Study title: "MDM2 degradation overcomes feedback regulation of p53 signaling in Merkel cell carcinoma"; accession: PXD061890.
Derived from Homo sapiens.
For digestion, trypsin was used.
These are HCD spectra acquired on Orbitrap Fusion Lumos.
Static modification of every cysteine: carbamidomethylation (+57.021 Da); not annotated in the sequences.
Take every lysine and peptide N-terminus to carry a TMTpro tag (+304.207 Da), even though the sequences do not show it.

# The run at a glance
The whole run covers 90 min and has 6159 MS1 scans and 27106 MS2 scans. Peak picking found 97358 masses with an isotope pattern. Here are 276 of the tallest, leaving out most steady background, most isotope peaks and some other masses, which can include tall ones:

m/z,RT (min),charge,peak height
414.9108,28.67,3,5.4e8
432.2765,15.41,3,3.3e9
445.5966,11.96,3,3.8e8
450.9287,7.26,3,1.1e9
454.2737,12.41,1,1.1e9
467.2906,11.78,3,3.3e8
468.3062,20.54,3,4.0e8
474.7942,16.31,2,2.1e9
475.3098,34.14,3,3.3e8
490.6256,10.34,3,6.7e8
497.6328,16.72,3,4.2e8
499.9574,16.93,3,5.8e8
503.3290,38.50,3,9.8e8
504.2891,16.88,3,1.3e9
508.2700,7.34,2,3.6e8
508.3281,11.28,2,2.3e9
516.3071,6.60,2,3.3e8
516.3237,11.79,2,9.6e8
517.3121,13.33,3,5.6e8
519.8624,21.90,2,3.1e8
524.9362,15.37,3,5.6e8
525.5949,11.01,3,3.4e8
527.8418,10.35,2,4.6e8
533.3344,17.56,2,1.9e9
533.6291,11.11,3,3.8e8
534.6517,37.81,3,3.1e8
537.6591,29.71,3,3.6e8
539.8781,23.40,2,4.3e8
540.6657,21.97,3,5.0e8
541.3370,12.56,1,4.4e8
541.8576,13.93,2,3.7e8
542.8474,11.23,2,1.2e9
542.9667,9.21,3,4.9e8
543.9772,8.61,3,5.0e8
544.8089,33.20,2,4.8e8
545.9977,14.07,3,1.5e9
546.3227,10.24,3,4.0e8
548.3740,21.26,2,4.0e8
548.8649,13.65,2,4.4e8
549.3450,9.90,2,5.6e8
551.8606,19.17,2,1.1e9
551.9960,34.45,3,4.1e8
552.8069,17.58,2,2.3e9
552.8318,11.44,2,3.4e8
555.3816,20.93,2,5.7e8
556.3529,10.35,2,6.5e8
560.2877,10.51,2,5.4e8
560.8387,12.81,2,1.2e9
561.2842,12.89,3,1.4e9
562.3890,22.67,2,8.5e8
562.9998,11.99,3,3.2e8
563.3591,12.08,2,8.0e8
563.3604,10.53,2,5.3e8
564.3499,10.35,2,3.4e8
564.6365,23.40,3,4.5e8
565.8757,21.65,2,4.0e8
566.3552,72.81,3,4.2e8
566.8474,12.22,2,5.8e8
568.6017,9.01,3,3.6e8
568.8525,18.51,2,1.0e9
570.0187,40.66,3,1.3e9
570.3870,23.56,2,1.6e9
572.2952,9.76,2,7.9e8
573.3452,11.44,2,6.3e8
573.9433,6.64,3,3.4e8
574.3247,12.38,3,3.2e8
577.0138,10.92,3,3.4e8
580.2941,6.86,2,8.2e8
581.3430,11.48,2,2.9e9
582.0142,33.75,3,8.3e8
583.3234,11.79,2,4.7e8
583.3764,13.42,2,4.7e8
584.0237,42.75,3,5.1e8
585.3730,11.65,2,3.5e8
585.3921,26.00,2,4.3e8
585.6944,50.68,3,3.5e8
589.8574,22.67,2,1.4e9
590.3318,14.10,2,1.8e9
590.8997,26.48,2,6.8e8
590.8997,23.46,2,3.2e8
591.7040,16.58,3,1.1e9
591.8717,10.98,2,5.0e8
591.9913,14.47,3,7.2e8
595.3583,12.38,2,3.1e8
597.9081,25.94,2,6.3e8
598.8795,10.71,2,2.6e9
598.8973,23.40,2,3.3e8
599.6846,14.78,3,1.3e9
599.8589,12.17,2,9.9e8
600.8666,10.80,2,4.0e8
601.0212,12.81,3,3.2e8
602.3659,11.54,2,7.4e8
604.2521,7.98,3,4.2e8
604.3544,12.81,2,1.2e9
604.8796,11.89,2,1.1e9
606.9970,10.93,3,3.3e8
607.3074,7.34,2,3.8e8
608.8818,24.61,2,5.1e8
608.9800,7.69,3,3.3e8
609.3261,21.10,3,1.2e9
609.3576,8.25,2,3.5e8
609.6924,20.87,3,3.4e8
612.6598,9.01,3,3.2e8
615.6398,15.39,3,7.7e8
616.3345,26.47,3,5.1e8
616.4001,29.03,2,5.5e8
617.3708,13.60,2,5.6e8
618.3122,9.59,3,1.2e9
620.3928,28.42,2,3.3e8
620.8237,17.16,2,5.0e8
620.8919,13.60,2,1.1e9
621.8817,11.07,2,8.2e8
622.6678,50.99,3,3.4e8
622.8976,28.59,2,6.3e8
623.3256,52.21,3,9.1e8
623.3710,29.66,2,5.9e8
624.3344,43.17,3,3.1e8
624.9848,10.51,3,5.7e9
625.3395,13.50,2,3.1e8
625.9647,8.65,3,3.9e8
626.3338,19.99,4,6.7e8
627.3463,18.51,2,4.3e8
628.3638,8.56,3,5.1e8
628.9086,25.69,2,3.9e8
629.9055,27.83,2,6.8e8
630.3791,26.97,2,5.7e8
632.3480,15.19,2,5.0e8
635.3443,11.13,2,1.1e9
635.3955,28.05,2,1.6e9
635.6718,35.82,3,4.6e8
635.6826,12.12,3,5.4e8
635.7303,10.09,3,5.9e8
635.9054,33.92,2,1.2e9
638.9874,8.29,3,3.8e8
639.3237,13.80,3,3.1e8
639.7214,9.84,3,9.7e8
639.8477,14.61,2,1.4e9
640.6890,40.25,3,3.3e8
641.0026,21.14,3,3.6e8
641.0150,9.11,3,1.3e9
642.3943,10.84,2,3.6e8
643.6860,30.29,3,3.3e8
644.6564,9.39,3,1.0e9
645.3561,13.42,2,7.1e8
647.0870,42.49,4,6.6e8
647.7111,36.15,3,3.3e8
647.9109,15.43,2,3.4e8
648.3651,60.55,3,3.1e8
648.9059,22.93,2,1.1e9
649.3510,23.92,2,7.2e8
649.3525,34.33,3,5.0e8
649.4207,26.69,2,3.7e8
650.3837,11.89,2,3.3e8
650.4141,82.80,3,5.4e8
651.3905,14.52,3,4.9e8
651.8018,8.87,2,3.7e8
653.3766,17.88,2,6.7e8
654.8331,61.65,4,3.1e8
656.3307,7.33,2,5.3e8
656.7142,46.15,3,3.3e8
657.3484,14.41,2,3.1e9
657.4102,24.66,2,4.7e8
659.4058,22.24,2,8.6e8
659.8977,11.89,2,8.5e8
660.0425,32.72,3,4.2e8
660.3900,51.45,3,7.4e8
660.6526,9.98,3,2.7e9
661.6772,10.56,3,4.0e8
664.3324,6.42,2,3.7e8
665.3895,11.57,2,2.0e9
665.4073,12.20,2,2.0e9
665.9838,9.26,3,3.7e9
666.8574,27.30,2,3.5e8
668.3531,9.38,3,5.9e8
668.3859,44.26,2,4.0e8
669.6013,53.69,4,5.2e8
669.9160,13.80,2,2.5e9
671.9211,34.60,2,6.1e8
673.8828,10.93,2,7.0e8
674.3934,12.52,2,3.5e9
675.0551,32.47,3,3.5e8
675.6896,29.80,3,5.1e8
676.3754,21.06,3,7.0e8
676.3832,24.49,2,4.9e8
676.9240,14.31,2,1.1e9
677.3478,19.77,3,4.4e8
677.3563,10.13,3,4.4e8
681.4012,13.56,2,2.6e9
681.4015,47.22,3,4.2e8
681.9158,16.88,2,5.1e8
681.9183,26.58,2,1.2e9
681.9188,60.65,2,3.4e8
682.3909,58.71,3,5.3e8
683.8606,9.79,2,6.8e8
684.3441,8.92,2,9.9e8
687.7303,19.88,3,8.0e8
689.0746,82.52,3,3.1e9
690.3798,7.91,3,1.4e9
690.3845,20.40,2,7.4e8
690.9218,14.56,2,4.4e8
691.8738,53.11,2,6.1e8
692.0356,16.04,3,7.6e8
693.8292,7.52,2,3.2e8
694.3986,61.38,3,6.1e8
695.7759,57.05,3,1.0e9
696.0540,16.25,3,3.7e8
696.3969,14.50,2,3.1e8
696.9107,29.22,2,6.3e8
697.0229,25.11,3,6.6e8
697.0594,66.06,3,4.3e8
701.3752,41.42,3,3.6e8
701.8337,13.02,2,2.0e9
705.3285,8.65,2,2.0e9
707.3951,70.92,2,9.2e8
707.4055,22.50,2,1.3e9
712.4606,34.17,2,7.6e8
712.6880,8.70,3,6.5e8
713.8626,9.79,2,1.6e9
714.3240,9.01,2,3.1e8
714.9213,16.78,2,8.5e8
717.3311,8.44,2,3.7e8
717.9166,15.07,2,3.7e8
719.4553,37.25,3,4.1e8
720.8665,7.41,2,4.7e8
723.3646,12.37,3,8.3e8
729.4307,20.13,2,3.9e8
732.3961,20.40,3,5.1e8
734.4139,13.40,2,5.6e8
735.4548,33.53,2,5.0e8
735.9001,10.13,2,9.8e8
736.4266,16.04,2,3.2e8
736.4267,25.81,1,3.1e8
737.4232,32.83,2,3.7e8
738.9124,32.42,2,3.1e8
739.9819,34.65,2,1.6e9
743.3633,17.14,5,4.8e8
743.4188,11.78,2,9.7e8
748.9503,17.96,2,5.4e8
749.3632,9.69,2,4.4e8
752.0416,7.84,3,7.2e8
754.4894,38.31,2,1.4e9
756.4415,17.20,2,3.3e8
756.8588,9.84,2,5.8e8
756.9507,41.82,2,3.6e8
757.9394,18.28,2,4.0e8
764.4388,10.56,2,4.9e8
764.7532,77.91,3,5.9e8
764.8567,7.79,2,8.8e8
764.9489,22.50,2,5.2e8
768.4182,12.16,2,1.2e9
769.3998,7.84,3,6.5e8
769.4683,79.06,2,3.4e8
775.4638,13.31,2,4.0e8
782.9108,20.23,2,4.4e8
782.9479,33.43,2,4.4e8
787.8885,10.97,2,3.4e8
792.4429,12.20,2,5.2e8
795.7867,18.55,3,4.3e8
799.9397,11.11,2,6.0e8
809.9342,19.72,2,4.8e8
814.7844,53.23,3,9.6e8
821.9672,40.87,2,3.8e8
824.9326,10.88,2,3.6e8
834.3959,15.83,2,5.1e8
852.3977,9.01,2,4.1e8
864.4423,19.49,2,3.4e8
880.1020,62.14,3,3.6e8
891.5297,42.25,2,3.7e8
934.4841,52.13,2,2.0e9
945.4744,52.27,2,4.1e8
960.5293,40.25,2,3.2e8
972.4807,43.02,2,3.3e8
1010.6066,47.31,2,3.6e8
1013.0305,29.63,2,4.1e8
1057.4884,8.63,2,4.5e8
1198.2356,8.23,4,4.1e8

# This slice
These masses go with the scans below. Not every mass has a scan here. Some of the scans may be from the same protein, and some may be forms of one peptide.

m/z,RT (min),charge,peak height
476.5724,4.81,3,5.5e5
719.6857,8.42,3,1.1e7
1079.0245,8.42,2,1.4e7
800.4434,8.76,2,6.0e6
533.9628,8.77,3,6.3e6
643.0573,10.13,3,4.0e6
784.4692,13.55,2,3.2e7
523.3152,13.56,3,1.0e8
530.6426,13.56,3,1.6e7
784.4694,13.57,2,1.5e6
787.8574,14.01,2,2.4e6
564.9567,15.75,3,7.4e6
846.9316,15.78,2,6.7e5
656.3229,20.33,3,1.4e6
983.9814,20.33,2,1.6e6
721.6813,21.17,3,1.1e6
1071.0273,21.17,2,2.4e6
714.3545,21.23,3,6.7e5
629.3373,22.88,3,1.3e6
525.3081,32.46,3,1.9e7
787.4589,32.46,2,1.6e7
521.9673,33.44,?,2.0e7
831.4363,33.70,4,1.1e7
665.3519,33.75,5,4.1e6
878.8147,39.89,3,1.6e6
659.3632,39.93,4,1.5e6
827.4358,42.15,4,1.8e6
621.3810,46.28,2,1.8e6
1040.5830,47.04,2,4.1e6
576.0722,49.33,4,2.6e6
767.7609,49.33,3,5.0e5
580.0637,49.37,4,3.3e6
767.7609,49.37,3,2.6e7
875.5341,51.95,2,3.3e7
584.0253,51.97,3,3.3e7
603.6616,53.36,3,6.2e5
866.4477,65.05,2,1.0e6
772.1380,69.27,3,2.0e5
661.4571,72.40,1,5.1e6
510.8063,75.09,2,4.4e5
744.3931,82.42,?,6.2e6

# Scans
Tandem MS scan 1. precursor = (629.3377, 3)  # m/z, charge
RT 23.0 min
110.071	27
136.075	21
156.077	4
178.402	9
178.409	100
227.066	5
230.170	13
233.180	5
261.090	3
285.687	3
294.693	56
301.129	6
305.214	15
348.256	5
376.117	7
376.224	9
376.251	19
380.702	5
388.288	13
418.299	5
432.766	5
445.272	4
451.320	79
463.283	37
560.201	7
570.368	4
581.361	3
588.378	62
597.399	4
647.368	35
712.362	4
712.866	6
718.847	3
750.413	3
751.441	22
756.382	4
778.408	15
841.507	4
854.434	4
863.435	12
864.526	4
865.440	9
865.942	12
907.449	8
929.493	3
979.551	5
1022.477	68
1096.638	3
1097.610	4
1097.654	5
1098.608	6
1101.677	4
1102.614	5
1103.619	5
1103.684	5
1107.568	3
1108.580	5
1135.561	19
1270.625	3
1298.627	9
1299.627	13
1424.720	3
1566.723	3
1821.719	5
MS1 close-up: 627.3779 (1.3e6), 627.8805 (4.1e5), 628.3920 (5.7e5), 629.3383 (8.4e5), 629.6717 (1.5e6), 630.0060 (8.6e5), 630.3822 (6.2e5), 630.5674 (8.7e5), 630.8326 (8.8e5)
Fragment matches: {"451.320": "y1", "588.378": "y2", "294.693": "y2^2", "751.441": "y3", "376.224": "y3^2", "864.526": "y4", "432.766": "y4^2", "979.551": "y5", "712.362": "y9^2", "376.251": "b1", "463.283": "b2", "647.368": "b4", "778.408": "b5", "907.449": "b6", "1022.477": "b7", "1135.561": "b8", "1298.627": "b9", "570.368": "y2-H2O", "445.272": "b2-H2O", "348.256": "a1", "750.413": "a5", "1107.568": "a8", "1270.625": "a9", "261.090": "int(ME)", "301.129": "int(YH)", "376.117": "int(MED)", "560.201": "int(PSMED)", "110.071": "immonium H", "136.075": "immonium Y", "305.214": "cleaved tag", "712.866": "y9^2+i", "1299.627": "b9+i"}
Match: ASPSMEDLYHK (99%)

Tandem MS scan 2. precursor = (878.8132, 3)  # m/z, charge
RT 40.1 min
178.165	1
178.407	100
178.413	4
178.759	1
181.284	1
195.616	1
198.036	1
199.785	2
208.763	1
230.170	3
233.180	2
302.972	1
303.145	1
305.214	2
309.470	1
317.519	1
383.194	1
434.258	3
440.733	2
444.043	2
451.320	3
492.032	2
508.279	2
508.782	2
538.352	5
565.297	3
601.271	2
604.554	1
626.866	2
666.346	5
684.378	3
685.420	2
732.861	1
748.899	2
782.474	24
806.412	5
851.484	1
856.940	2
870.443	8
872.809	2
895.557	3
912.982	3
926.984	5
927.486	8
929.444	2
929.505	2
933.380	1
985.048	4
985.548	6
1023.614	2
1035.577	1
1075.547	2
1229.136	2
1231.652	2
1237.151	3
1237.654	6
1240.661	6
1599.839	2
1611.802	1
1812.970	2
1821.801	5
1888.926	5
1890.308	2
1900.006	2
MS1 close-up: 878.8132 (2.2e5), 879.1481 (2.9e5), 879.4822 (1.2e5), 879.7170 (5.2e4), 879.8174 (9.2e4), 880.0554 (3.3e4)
Fragment matches: {"451.320": "y1", "538.352": "y2", "685.420": "y3", "782.474": "y4", "895.557": "y5", "1023.614": "y6", "985.048": "y12^2", "1035.577": "y13^2", "434.258": "b1", "565.297": "b2", "666.346": "b3", "626.866": "b6^2", "684.378": "b7^2", "748.899": "b8^2", "806.412": "b9^2", "870.443": "b10^2", "926.984": "b11^2", "872.809": "precursor-H2O^3", "305.214": "cleaved tag", "927.486": "b11^2+i", "985.548": "y12^2+i"}
Match: EMTPGKDEDQLPFSK (99%)

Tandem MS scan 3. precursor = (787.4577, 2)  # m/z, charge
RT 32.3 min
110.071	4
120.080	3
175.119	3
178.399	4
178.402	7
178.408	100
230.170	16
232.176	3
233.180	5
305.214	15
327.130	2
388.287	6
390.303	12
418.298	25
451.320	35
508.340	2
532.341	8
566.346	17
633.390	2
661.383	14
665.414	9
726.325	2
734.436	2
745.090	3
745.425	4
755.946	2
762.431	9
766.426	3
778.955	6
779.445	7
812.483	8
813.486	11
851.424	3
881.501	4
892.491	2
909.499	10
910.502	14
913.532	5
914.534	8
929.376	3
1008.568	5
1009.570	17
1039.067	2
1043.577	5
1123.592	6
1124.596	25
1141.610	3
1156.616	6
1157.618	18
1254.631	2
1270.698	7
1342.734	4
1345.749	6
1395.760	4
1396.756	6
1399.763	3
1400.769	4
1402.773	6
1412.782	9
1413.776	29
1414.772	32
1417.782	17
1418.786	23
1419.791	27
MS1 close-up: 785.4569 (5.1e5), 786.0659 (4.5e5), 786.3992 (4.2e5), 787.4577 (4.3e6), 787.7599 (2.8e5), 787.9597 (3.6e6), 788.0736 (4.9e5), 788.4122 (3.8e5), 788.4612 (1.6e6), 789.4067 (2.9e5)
Fragment matches: {"451.320": "y1", "566.346": "y2", "665.414": "y3", "812.483": "y4", "913.532": "y5", "1156.616": "y7", "418.298": "b1", "532.341": "b2", "661.383": "b3", "762.431": "b4", "909.499": "b5", "1008.568": "b6", "1123.592": "b7", "390.303": "a1", "633.390": "a3", "734.436": "a4", "881.501": "a5", "120.080": "immonium F", "305.214": "cleaved tag"}
Match: INETFVDK (99%)

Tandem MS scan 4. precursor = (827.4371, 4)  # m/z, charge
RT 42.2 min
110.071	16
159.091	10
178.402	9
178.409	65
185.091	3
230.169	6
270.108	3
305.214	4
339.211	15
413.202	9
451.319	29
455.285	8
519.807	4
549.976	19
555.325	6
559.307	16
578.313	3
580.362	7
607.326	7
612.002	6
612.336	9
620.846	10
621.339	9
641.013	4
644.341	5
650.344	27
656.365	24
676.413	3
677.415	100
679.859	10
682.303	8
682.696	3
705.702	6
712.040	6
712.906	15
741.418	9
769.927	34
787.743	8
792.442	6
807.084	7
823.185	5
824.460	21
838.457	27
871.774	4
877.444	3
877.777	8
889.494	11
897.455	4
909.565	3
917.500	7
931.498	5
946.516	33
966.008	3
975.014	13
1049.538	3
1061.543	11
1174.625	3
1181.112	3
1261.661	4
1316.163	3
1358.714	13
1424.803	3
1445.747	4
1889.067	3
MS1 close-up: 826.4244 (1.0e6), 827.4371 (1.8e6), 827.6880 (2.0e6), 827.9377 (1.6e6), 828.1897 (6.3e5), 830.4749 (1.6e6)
Fragment matches: {"451.319": "y1", "580.362": "y2", "677.415": "y3", "339.211": "y3^2", "792.442": "y4", "889.494": "y5", "946.516": "y6", "1061.543": "y7", "1174.625": "y8", "1261.661": "y9", "1358.714": "y10", "679.859": "y10^2", "1445.747": "y11", "909.565": "b3", "455.285": "b3^2", "519.807": "b4^2", "555.325": "b5^2", "620.846": "b6^2", "656.365": "b7^2", "1424.803": "b8", "712.906": "b8^2", "741.418": "b9^2", "769.927": "b10^2", "838.457": "b11^2", "559.307": "b11^3", "931.498": "b12^2", "621.339": "b12^3", "975.014": "b13^2", "650.344": "b13^3", "682.696": "b14^3", "1181.112": "b17^2", "787.743": "b17^3", "877.444": "b20^3", "612.336": "b6-NH3^2", "966.008": "b13-H2O^2", "823.185": "precursor-NH3^4", "185.091": "int(SP)", "270.108": "int(DGP)", "413.202": "int(PSLD)", "110.071": "immonium H", "159.091": "immonium W", "305.214": "cleaved tag", "877.777": "b20^3+i"}
Match: GKDEAMAIGGHWSPSLDGPDPEK (98%)

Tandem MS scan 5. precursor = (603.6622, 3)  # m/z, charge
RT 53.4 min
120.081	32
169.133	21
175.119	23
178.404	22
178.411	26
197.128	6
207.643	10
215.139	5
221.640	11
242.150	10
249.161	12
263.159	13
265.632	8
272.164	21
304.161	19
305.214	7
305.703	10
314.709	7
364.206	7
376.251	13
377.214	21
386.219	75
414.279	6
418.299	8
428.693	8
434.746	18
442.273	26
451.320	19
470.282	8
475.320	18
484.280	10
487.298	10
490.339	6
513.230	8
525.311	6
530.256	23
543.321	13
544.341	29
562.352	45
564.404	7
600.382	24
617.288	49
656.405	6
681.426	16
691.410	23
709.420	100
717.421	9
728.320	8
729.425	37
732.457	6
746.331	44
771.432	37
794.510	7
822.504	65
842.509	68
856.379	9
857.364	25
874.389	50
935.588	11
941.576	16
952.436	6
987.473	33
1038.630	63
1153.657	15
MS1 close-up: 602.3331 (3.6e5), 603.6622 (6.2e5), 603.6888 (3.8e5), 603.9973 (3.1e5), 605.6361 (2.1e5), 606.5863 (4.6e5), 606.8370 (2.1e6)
Fragment matches: {"175.119": "y1", "304.161": "y2", "530.256": "y4", "265.632": "y4^2", "617.288": "y5", "746.331": "y6", "874.389": "y7", "987.473": "y8", "376.251": "b1", "475.320": "b2", "562.352": "b3", "709.420": "b4", "822.504": "b5", "935.588": "b6", "513.230": "y4-NH3", "728.320": "y6-H2O", "856.379": "y7-H2O", "857.364": "y7-NH3", "428.693": "y7-H2O^2", "544.341": "b3-H2O", "691.410": "b4-H2O", "681.426": "a4", "794.510": "a5", "242.150": "int(LQ)", "484.280": "int(LLQE)", "120.081": "immonium F", "305.214": "cleaved tag"}
Match: AVSFLLQESPEER (99%)

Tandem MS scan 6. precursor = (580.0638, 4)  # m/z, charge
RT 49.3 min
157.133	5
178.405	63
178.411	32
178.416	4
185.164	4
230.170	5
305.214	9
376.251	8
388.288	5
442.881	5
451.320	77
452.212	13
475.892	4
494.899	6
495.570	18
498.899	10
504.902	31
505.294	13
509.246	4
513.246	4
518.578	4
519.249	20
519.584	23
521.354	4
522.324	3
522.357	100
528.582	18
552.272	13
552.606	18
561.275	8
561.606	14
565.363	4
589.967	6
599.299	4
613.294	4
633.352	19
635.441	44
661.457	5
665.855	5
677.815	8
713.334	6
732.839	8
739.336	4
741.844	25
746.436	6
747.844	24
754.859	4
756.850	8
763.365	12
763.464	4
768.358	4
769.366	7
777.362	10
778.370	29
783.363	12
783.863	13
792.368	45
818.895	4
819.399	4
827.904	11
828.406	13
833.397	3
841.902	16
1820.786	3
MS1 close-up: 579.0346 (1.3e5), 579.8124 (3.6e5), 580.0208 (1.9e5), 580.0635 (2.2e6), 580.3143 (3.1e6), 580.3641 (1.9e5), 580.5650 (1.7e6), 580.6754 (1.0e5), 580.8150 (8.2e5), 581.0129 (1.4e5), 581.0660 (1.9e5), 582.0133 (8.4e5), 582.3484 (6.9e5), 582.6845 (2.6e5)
Fragment matches: {"451.320": "y1", "522.357": "y2", "635.441": "y3", "376.251": "b1", "505.294": "b2", "633.352": "b3", "746.436": "b4", "305.214": "cleaved tag"}
Match: AEQINQAAGEASAVLAK with a calcium ion in place of two protons (+37.947 Da) (unlocalised) (40%)

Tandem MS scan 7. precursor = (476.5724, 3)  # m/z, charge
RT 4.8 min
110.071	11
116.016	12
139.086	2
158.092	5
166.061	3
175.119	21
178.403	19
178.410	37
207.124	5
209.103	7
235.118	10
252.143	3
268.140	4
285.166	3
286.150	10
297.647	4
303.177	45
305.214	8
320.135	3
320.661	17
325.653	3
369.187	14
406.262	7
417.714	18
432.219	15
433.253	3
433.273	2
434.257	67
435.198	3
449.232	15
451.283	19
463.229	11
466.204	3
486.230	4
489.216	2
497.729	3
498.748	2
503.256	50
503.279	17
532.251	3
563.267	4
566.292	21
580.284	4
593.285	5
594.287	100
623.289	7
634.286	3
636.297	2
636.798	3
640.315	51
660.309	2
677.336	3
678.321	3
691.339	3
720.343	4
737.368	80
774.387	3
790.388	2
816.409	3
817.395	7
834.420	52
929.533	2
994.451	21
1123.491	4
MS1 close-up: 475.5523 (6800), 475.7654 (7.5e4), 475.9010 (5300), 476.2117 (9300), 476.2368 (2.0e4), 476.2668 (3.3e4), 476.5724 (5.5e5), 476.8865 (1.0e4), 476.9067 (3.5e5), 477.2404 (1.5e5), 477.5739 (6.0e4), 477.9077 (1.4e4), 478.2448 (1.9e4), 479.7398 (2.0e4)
Fragment matches: {"175.119": "y1", "303.177": "y2", "432.219": "y3", "503.256": "y4", "640.315": "y5", "320.661": "y5^2", "737.368": "y6", "369.187": "y6^2", "834.420": "y7", "417.714": "y7^2", "994.451": "y8", "497.729": "y8^2", "434.257": "b1", "594.287": "b2", "691.339": "b3", "463.229": "b5^2", "498.748": "b6^2", "563.267": "b7^2", "158.092": "y1-NH3", "285.166": "y2-H2O", "286.150": "y2-NH3", "486.230": "y4-NH3", "623.289": "y5-NH3", "720.343": "y6-NH3", "816.409": "y7-H2O", "817.395": "y7-NH3", "489.216": "y8-NH3^2", "406.262": "a1", "566.292": "a2", "207.124": "int(PH-CO)", "209.103": "int(HA)", "235.118": "int(PH)", "435.198": "int(PHAE)", "466.204": "int(HAEQ)", "532.251": "int(PPHAE)", "660.309": "int(PPHAEQ)", "110.071": "immonium H", "305.214": "cleaved tag"}
Match: ECPPHAEQR (99%)

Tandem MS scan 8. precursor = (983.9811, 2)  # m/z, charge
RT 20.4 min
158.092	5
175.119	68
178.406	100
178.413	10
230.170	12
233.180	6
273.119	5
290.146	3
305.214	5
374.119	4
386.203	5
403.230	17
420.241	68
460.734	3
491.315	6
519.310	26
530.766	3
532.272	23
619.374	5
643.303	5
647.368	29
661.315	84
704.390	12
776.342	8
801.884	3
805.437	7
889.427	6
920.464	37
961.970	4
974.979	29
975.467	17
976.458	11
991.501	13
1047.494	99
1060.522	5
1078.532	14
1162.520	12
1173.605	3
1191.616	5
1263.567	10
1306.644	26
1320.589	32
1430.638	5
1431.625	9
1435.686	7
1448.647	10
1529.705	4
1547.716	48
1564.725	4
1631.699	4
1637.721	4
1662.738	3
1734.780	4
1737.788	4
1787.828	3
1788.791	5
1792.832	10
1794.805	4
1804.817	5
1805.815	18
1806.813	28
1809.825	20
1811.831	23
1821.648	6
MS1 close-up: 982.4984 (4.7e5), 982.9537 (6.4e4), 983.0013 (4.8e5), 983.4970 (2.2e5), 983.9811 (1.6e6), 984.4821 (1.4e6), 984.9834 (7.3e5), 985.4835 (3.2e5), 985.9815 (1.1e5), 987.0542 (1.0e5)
Fragment matches: {"175.119": "y1", "290.146": "y2", "403.230": "y3", "532.272": "y4", "661.315": "y5", "776.342": "y6", "889.427": "y7", "976.458": "y8", "1047.494": "y9", "1162.520": "y10", "1263.567": "y11", "1320.589": "y12", "1448.647": "y13", "1547.716": "y14", "420.241": "b1", "519.310": "b2", "647.368": "b3", "704.390": "b4", "805.437": "b5", "920.464": "b6", "991.501": "b7", "1078.532": "b8", "1191.616": "b9", "1306.644": "b10", "1435.686": "b11", "1564.725": "b12", "1792.832": "b14", "158.092": "y1-NH3", "273.119": "y2-NH3", "386.203": "y3-NH3", "643.303": "y5-H2O", "1430.638": "y13-H2O", "1431.625": "y13-NH3", "1529.705": "y14-H2O", "1060.522": "b8-H2O", "1173.605": "b9-H2O", "491.315": "a2", "619.374": "a3", "974.979": "precursor-H2O^2", "975.467": "precursor-NH3^2", "374.119": "int(DEE)", "305.214": "cleaved tag"}
Match: DVQGTDASLDEELDR (99%)

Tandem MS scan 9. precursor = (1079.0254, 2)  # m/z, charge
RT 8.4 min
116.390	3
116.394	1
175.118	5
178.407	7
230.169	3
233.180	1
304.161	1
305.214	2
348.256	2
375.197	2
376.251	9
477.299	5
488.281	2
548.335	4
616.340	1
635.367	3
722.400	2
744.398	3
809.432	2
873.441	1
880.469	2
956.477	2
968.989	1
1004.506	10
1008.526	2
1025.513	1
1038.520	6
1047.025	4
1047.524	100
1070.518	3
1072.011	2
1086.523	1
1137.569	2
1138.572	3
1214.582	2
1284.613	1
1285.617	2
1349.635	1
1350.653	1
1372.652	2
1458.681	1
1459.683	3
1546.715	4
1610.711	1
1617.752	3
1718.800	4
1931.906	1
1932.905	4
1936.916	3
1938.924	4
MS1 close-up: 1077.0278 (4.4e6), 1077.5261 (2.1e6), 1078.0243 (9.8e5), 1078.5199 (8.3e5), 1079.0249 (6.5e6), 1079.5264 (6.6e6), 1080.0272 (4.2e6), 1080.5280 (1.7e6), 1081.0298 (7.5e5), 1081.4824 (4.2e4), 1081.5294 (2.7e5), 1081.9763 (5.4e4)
Fragment matches: {"175.118": "y1", "304.161": "y2", "375.197": "y3", "488.281": "y4", "616.340": "y5", "744.398": "y6", "873.441": "y7", "376.251": "b1", "477.299": "b2", "548.335": "b3", "635.367": "b4", "722.400": "b5", "809.432": "b6", "880.469": "b7", "1008.526": "b8", "1137.569": "b9", "1284.613": "b10", "956.477": "y8-CH4SO", "1458.681": "y13-CH4SO", "348.256": "a1", "1047.025": "precursor-CH4SO^2", "1070.518": "precursor-NH3^2", "305.214": "cleaved tag", "1138.572": "b9+i", "1285.617": "b10+i"}
Match: ATASSSAQEM[+15.9949]EQQLAER (99%)

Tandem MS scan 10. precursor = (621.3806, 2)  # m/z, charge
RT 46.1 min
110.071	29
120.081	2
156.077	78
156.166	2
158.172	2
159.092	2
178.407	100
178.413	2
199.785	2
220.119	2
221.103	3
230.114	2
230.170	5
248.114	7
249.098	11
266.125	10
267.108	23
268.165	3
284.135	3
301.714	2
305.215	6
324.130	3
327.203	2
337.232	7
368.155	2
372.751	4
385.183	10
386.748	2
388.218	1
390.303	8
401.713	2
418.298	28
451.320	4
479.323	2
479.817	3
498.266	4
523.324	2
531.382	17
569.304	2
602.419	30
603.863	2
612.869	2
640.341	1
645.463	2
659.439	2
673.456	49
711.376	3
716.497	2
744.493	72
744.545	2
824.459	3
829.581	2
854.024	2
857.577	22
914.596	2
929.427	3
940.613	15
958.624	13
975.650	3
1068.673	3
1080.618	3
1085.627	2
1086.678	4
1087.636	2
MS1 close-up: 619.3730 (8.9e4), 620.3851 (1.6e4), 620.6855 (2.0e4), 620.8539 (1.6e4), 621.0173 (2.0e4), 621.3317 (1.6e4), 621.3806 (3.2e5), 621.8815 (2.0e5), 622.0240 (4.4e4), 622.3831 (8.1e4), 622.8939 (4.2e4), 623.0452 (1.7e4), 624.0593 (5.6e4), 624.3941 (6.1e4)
Fragment matches: {"156.077": "y1", "284.135": "y2", "385.183": "y3", "498.266": "y4", "569.304": "y5", "640.341": "y6", "711.376": "y7", "824.459": "y8", "418.298": "b1", "531.382": "b2", "602.419": "b3", "673.456": "b4", "744.493": "b5", "857.577": "b6", "958.624": "b7", "1086.678": "b8", "266.125": "y2-H2O", "267.108": "y2-NH3", "368.155": "y3-NH3", "940.613": "b7-H2O", "1068.673": "b8-H2O", "390.303": "a1", "645.463": "a4", "716.497": "a5", "829.581": "a6", "612.869": "precursor-NH3^2", "230.114": "int(TQ)", "327.203": "int(LAAA)", "110.071": "immonium H", "305.215": "cleaved tag"}
Match: ILAAALTQH (99%)

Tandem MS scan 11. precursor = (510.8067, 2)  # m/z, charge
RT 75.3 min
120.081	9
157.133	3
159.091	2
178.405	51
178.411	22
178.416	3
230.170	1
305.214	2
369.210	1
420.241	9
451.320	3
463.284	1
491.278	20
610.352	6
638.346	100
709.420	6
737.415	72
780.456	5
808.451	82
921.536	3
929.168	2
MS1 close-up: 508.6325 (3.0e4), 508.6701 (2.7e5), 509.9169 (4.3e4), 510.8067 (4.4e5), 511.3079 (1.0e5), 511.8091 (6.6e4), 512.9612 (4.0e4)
Fragment matches: no ion series assigned
Match: no confident match

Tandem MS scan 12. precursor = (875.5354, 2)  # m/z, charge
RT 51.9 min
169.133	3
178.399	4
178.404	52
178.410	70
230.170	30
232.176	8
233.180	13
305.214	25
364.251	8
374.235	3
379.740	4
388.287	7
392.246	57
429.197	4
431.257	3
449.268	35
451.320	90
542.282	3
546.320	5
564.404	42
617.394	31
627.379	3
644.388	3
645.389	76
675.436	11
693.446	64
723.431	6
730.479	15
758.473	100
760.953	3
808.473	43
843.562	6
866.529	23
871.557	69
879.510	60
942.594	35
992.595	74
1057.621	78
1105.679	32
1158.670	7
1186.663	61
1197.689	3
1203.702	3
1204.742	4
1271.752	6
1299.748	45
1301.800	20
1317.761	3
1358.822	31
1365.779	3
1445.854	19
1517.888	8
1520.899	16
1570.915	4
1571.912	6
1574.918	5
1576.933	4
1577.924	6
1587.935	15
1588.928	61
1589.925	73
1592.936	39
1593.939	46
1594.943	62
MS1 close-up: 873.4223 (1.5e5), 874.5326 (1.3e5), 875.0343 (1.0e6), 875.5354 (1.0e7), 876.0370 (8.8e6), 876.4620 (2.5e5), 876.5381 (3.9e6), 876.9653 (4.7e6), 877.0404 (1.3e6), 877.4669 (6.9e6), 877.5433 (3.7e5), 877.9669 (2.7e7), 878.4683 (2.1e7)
Fragment matches: {"451.320": "y1", "564.404": "y2", "693.446": "y3", "808.473": "y4", "879.510": "y5", "992.595": "y6", "1105.679": "y7", "1204.742": "y8", "1301.800": "y9", "1358.822": "y10", "392.246": "b1", "449.268": "b2", "546.320": "b3", "645.389": "b4", "758.473": "b5", "871.557": "b6", "942.594": "b7", "1057.621": "b8", "1186.663": "b9", "1299.748": "b10", "675.436": "y3-H2O", "431.257": "b2-H2O", "627.379": "b4-H2O", "364.251": "a1", "617.394": "a4", "730.479": "a5", "843.562": "a6", "1158.670": "a9", "1271.752": "a10", "866.529": "precursor-H2O^2", "429.197": "int(LADE)", "305.214": "cleaved tag"}
Match: SGPVILADEIK (99%)

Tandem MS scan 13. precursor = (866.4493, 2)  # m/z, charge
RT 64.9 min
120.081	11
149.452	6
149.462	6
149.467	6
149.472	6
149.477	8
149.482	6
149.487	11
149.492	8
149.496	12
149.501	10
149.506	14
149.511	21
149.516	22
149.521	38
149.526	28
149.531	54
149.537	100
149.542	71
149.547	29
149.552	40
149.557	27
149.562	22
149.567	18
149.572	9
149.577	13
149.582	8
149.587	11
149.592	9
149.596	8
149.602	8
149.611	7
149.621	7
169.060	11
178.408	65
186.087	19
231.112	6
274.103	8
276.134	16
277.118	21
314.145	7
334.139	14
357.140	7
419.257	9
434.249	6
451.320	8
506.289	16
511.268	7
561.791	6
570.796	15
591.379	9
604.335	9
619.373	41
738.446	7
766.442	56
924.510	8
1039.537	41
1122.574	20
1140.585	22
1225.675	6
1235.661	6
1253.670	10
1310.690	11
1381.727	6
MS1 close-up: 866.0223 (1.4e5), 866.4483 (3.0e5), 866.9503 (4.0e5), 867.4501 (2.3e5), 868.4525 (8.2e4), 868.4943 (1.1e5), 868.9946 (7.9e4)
Fragment matches: no ion series assigned
Match: no confident match

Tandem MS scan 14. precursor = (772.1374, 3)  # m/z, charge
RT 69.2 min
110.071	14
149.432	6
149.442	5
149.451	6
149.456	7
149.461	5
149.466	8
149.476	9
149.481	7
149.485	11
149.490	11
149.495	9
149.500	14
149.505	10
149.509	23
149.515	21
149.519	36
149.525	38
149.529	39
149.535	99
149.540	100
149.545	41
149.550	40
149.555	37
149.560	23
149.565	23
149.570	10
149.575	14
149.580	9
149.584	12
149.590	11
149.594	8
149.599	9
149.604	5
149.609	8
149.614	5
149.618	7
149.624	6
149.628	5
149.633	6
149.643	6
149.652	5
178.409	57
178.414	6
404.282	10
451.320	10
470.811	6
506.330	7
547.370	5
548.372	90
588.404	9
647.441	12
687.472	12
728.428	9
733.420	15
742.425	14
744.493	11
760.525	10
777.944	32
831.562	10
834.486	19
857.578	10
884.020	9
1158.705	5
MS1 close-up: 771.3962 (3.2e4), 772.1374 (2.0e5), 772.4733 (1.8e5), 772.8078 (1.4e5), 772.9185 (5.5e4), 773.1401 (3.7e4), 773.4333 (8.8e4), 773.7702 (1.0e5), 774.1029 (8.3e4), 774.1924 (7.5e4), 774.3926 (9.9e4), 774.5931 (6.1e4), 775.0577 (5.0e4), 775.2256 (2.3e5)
Fragment matches: {"451.320": "y1", "548.372": "y2", "647.441": "y3", "760.525": "y4", "831.562": "y5", "404.282": "b1", "588.404": "b3", "687.472": "b4", "744.493": "b5", "857.578": "b6", "1158.705": "b9", "742.425": "b12^2", "777.944": "b13^2", "834.486": "b14^2", "884.020": "b15^2", "733.420": "b12-H2O^2", "110.071": "immonium H"}
Match: VALVGLTAETSHALVPK (99%)

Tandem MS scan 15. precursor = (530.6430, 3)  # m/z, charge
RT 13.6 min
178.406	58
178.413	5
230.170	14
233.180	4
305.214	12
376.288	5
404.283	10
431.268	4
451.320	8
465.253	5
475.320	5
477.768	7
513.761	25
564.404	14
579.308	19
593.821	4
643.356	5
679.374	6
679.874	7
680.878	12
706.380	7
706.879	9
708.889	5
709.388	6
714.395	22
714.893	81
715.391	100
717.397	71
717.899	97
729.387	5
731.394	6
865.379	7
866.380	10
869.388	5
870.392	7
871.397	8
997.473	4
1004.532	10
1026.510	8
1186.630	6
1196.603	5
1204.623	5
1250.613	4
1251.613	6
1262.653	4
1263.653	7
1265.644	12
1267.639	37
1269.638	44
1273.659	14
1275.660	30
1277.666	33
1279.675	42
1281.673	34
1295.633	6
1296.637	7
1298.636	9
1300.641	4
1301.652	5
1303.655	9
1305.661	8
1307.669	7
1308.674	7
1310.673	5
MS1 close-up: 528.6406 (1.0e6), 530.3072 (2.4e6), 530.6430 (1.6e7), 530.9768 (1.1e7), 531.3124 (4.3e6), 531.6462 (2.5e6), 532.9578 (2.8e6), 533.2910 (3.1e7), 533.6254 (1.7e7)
Fragment matches: no ion series assigned
Match: none found

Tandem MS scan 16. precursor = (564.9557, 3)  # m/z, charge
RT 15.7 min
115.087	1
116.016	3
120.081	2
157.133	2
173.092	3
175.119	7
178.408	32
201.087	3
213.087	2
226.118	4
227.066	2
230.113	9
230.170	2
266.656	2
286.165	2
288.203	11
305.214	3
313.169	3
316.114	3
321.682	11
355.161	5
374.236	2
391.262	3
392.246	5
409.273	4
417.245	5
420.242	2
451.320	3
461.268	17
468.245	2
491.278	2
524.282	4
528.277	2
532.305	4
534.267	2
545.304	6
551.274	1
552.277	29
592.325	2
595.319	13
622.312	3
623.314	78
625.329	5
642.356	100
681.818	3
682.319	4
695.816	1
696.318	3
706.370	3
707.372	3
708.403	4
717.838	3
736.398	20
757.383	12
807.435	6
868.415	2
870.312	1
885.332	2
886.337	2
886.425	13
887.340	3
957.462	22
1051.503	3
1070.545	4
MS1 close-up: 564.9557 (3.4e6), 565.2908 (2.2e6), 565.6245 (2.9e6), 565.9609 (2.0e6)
Fragment matches: {"175.119": "y1", "288.203": "y2", "417.245": "y3", "545.304": "y4", "642.356": "y5", "321.682": "y5^2", "757.383": "y6", "886.425": "y7", "957.462": "y8", "1070.545": "y9", "392.246": "b1", "552.277": "b2", "623.314": "b3", "736.398": "b4", "807.435": "b5", "1051.503": "b7", "528.277": "y4-NH3", "625.329": "y5-NH3", "313.169": "y5-NH3^2", "868.415": "y7-H2O", "534.267": "b2-H2O", "524.282": "a2", "595.319": "a3", "708.403": "a4", "173.092": "int(AE-CO)", "201.087": "int(AE)", "213.087": "int(DP)", "226.118": "int(PQ)", "316.114": "int(AED)", "355.161": "int(PQE)", "468.245": "int(PQEL)", "305.214": "cleaved tag"}
Match: SCALAEDPQELR (99%)

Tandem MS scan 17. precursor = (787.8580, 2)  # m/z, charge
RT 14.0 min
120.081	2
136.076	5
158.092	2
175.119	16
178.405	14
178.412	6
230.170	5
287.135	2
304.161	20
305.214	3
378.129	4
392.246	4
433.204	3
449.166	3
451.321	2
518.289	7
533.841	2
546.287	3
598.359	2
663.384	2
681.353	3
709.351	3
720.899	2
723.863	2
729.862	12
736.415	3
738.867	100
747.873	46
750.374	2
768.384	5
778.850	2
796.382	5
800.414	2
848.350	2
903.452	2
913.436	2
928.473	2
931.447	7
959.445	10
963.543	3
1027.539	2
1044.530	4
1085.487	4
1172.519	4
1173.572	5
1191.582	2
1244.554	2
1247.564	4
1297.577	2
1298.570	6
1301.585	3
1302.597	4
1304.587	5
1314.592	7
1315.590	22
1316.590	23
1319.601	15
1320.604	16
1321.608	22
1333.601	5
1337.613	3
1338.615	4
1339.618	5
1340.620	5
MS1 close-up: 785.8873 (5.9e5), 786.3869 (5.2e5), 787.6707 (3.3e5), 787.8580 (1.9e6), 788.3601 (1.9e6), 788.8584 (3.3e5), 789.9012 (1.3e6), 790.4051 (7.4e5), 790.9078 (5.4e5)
Fragment matches: no ion series assigned
Match: unknown

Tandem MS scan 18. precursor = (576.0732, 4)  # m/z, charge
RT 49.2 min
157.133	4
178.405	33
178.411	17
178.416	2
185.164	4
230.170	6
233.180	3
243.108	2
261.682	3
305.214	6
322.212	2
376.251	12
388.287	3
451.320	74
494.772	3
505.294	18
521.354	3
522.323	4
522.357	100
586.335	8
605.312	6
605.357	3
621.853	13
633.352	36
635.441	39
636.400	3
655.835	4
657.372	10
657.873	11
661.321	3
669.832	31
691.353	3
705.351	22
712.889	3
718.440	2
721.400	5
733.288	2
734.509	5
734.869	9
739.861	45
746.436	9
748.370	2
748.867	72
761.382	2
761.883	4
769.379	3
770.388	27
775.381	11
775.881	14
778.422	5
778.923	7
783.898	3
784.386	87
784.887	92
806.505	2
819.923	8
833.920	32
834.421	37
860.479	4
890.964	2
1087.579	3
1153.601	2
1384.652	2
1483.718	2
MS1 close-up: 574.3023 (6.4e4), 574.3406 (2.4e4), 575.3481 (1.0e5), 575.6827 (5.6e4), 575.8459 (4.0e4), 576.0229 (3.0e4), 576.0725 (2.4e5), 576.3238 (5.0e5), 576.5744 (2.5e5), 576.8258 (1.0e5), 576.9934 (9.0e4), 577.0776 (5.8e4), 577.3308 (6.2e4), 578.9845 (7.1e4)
Fragment matches: {"451.320": "y1", "522.357": "y2", "261.682": "y2^2", "635.441": "y3", "734.509": "y4", "586.335": "y9^2", "621.853": "y10^2", "657.372": "y11^2", "721.400": "y12^2", "778.422": "y13^2", "376.251": "b1", "505.294": "b2", "633.352": "b3", "746.436": "b4", "860.479": "b5", "712.889": "y12-NH3^2", "605.357": "a3", "718.440": "a4", "305.214": "cleaved tag", "657.873": "y11^2+i", "778.923": "y13^2+i"}
Match: AEQINQAAGEASAVLAK plus a sodium ion in place of a proton (+21.982 Da), site not determined (90%)

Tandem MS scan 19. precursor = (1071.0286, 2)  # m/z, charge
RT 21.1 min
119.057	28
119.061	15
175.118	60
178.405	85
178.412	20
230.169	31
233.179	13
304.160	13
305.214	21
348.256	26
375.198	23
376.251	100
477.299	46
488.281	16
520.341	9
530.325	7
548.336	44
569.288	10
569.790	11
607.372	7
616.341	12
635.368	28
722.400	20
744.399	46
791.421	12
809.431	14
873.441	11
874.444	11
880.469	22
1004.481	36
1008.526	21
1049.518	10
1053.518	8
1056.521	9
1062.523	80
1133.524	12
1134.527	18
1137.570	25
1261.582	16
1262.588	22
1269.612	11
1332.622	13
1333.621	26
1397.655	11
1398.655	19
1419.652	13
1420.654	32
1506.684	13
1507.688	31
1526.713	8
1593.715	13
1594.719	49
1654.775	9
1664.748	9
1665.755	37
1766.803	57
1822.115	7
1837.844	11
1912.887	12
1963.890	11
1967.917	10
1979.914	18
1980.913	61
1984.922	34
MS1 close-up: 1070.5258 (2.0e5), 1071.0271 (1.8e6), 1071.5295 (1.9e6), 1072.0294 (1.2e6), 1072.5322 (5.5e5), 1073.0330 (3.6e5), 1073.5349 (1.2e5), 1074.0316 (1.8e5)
Against scan 9, the neutral mass is about 15.99 Da lighter. Recurring here: that scan's b9, y1, y2, y3, y4, y5, y6 and y7.
Fragment matches: {"175.118": "y1", "304.160": "y2", "375.198": "y3", "488.281": "y4", "616.341": "y5", "744.399": "y6", "873.441": "y7", "1004.481": "y8", "1133.524": "y9", "1261.582": "y10", "1332.622": "y11", "1419.652": "y12", "1506.684": "y13", "1593.715": "y14", "1664.748": "y15", "376.251": "b1", "477.299": "b2", "548.336": "b3", "635.368": "b4", "722.400": "b5", "809.431": "b6", "880.469": "b7", "1008.526": "b8", "1137.570": "b9", "1397.655": "b11", "530.325": "b3-H2O", "791.421": "b6-H2O", "1507.688": "b12-H2O", "348.256": "a1", "520.341": "a3", "607.372": "a4", "305.214": "cleaved tag", "874.444": "y7+i", "1262.588": "y10+i", "1398.655": "b11+i"}
Match: ATASSSAQEMEQQLAER (99%)

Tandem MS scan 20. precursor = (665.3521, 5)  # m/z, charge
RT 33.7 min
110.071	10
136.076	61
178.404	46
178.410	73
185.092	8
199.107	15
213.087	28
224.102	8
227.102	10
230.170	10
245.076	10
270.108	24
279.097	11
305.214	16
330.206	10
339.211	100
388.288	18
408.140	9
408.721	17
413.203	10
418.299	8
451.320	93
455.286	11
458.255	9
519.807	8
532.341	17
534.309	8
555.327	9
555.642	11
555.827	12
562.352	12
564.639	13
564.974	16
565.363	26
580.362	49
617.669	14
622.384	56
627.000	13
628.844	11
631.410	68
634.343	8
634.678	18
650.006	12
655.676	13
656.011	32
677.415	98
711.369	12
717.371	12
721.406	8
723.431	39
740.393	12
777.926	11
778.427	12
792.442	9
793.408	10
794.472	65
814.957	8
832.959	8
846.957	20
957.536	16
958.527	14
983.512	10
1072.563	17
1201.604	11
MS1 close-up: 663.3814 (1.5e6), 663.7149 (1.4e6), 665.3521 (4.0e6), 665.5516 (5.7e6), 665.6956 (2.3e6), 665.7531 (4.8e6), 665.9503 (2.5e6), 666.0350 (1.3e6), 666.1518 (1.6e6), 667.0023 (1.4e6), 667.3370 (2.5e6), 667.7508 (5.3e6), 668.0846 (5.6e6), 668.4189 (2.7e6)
Against scan 4, the neutral mass is about 16.00 Da heavier. The peaks in common include scan 4's b3^2, b4^2, b5^2, y1, y2, y3, y3^2 and y4. Shifted by that mass, divided by the ion's charge: scan 4's b6^2 to 628.844, b10^2 to 777.926, b11^3 to 564.639, b13^3 to 655.676.
Fragment matches: {"451.320": "y1", "580.362": "y2", "677.415": "y3", "339.211": "y3^2", "792.442": "y4", "455.286": "b3^2", "519.807": "b4^2", "555.327": "b5^2", "628.844": "b6^2", "777.926": "b10^2", "564.639": "b11^3", "655.676": "b13^3", "562.352": "y2-H2O", "330.206": "y3-H2O^2", "270.108": "int(DGP)", "413.203": "int(PSLD)", "110.071": "immonium H", "305.214": "cleaved tag", "564.974": "b11^3+i", "778.427": "b10^2+i"}
Match: GKDEAM[+15.9949]AIGGHWSPSLDGPDPEK (99%)

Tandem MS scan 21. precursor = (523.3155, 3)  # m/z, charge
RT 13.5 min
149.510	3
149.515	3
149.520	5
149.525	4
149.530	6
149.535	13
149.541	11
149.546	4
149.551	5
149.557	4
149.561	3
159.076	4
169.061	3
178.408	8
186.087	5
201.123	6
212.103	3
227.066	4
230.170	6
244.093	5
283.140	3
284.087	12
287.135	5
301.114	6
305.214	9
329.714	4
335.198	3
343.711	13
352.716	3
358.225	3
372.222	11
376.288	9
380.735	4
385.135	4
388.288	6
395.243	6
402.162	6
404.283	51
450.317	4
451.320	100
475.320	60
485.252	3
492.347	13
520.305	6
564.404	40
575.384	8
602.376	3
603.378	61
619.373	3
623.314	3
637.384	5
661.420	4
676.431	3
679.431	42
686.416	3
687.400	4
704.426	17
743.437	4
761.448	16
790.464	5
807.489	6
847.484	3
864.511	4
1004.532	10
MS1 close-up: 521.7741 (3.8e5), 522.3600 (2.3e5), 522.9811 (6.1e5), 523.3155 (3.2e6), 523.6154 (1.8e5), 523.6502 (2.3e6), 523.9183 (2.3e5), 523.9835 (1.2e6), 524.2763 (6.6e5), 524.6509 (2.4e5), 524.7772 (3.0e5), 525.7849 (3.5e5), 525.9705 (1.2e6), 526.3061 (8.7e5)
Fragment matches: {"451.320": "y1", "564.404": "y2", "679.431": "y3", "807.489": "y4", "864.511": "y5", "404.283": "b1", "475.320": "b2", "603.378": "b3", "704.426": "b4", "761.448": "b5", "1004.532": "b7", "661.420": "y3-H2O", "790.464": "y4-NH3", "395.243": "y4-H2O^2", "847.484": "y5-NH3", "686.416": "b4-H2O", "687.400": "b4-NH3", "743.437": "b5-H2O", "376.288": "a1", "575.384": "a3", "676.431": "a4", "159.076": "int(TG)", "186.087": "int(GQ)", "244.093": "int(QD)", "287.135": "int(QTG)", "301.114": "int(GQD)", "402.162": "int(TGQD)", "305.214": "cleaved tag"}
Match: VAQTGQDLK (99%)

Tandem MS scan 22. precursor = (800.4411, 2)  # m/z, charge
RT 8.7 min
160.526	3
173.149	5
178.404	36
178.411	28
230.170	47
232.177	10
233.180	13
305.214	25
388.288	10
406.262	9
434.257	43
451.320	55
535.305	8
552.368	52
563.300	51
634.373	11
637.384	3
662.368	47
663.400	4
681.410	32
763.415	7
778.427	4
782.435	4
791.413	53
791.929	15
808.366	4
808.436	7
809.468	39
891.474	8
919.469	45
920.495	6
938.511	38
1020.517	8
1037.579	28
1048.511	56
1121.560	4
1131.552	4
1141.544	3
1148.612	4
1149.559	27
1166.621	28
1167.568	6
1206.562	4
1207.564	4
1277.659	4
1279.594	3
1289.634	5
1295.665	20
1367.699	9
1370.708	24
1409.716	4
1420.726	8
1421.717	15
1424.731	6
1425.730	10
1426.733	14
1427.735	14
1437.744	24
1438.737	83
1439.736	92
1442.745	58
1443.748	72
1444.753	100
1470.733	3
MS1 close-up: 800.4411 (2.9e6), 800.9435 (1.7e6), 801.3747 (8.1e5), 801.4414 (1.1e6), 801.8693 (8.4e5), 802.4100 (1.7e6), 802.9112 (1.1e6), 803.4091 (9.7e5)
Fragment matches: {"451.320": "y1", "552.368": "y2", "681.410": "y3", "809.468": "y4", "938.511": "y5", "1037.579": "y6", "1166.621": "y7", "434.257": "b1", "563.300": "b2", "662.368": "b3", "791.413": "b4", "919.469": "b5", "1048.511": "b6", "1149.559": "b7", "663.400": "y3-H2O", "920.495": "y5-H2O", "1148.612": "y7-H2O", "1131.552": "b7-H2O", "406.262": "a1", "535.305": "a2", "634.373": "a3", "763.415": "a4", "891.474": "a5", "1020.517": "a6", "1121.560": "a7", "791.929": "precursor-NH3^2", "305.214": "cleaved tag"}
Match: EEVEQETK (99%)

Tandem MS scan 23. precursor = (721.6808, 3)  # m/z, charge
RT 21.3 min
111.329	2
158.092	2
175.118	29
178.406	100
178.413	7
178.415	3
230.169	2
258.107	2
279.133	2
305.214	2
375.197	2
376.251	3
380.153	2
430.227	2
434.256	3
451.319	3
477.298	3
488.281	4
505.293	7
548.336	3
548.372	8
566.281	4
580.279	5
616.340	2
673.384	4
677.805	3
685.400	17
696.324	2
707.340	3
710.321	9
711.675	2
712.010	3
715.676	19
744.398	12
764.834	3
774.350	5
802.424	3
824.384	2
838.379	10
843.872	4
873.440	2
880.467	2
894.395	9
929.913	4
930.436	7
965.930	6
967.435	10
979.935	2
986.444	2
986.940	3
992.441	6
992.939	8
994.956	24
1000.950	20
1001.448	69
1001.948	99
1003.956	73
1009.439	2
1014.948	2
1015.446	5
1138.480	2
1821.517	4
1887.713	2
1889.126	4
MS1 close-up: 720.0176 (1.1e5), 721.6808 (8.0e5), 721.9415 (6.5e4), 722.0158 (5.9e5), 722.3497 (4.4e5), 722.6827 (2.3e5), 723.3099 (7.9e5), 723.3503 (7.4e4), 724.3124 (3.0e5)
Against scan 19, the neutral mass is about 21.98 Da heavier. Recurring here: that scan's b3, b7, y1, y3, y4, y5, y6 and y7.
Fragment matches: {"175.118": "y1", "375.197": "y3", "488.281": "y4", "616.340": "y5", "744.398": "y6", "873.440": "y7", "677.805": "y11^2", "764.834": "y13^2", "843.872": "y15^2", "894.395": "y16^2", "376.251": "b1", "477.298": "b2", "548.336": "b3", "880.467": "b7", "158.092": "y1-NH3", "1138.480": "y9-NH3", "715.676": "precursor-H2O^3", "305.214": "cleaved tag"}
Match: ATASSSAQEMEQQLAER + a sodium ion in place of a proton (+21.982 Da) (site open) (90%)

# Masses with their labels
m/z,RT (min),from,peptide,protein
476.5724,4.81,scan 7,ECPPHAEQR,COPS7B
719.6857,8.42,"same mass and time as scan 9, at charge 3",ATASSSAQEM[+15.9949]EQQLAER,COPS7B
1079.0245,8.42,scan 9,ATASSSAQEM[+15.9949]EQQLAER,COPS7B
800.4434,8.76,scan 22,EEVEQETK,NEFM
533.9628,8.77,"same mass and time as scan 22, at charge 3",EEVEQETK,NEFM
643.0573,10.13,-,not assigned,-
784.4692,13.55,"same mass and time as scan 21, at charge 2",VAQTGQDLK,EIF2B1
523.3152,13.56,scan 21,VAQTGQDLK,EIF2B1
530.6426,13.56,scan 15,not assigned,-
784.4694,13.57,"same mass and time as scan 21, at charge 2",VAQTGQDLK,EIF2B1
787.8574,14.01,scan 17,not assigned,-
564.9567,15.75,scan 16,SCALAEDPQELR,CCAR1
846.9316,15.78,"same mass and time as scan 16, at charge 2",SCALAEDPQELR,CCAR1
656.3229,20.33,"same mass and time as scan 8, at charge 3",DVQGTDASLDEELDR,STOML2
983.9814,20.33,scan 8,DVQGTDASLDEELDR,STOML2
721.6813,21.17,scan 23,"ATASSSAQEMEQQLAER, carrying a sodium ion in place of a proton (+21.982 Da) at an undetermined site",COPS7B
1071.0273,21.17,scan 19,ATASSSAQEMEQQLAER,COPS7B
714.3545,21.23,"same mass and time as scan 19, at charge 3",ATASSSAQEMEQQLAER,COPS7B
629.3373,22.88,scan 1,ASPSMEDLYHK,CCAR1
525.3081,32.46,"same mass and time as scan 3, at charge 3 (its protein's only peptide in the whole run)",INETFVDK,PPIL4 (rests on one peptide)
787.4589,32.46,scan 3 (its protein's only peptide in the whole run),INETFVDK,PPIL4 (rests on one peptide)
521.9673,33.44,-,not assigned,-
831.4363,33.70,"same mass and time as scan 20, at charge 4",GKDEAM[+15.9949]AIGGHWSPSLDGPDPEK,CCAR1
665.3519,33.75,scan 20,GKDEAM[+15.9949]AIGGHWSPSLDGPDPEK,CCAR1
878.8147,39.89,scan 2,EMTPGKDEDQLPFSK,KSR1
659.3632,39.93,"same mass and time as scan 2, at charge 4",EMTPGKDEDQLPFSK,KSR1
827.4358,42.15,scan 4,GKDEAMAIGGHWSPSLDGPDPEK,CCAR1
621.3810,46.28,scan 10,ILAAALTQH,STOML2
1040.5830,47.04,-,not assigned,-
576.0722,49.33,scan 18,AEQINQAAGEASAVLAK + a sodium ion in place of a proton (+21.982 Da) (site open),STOML2
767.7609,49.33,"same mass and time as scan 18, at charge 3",AEQINQAAGEASAVLAK with a sodium ion in place of a proton (+21.982 Da); the site is not settled,STOML2
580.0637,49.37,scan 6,AEQINQAAGEASAVLAK + a calcium ion in place of two protons (+37.947 Da) (site open) (only a guess),"STOML2, if the peptide is right"
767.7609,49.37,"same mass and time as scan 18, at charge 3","AEQINQAAGEASAVLAK and a sodium ion in place of a proton (+21.982 Da), position not fixed by the fragments",STOML2
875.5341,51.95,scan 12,SGPVILADEIK,ARFIP1
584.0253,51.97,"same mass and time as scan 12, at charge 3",SGPVILADEIK,ARFIP1
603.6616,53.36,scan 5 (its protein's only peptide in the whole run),AVSFLLQESPEER,CENPI (rests on one peptide)
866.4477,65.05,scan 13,not assigned,-
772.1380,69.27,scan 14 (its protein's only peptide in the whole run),VALVGLTAETSHALVPK,MOAP1 (rests on one peptide)
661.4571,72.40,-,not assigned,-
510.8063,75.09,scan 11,not assigned,-
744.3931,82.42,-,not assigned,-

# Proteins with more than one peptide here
- Scans 1, 4, 16 and 20: 3 peptides of Cell division cycle and apoptosis regulator protein 1 (CCAR1, Q8IX12). These scans cover residues 453-475 and 493-515 of its 1150 residues.
- Scans 7, 9, 19 and 23: 2 peptides of COP9 signalosome complex subunit 7b (COPS7B, Q9H9Q2). These scans cover residues 222-247 of its 264 residues.
- Scans 8, 10 and 18: 3 peptides of Stomatin-like protein 2, mitochondrial (STOML2, Q9UJZ1). These scans cover residues 234-250, 260-268 and 338-352 of its 356 residues. Scan 6 may belong here too.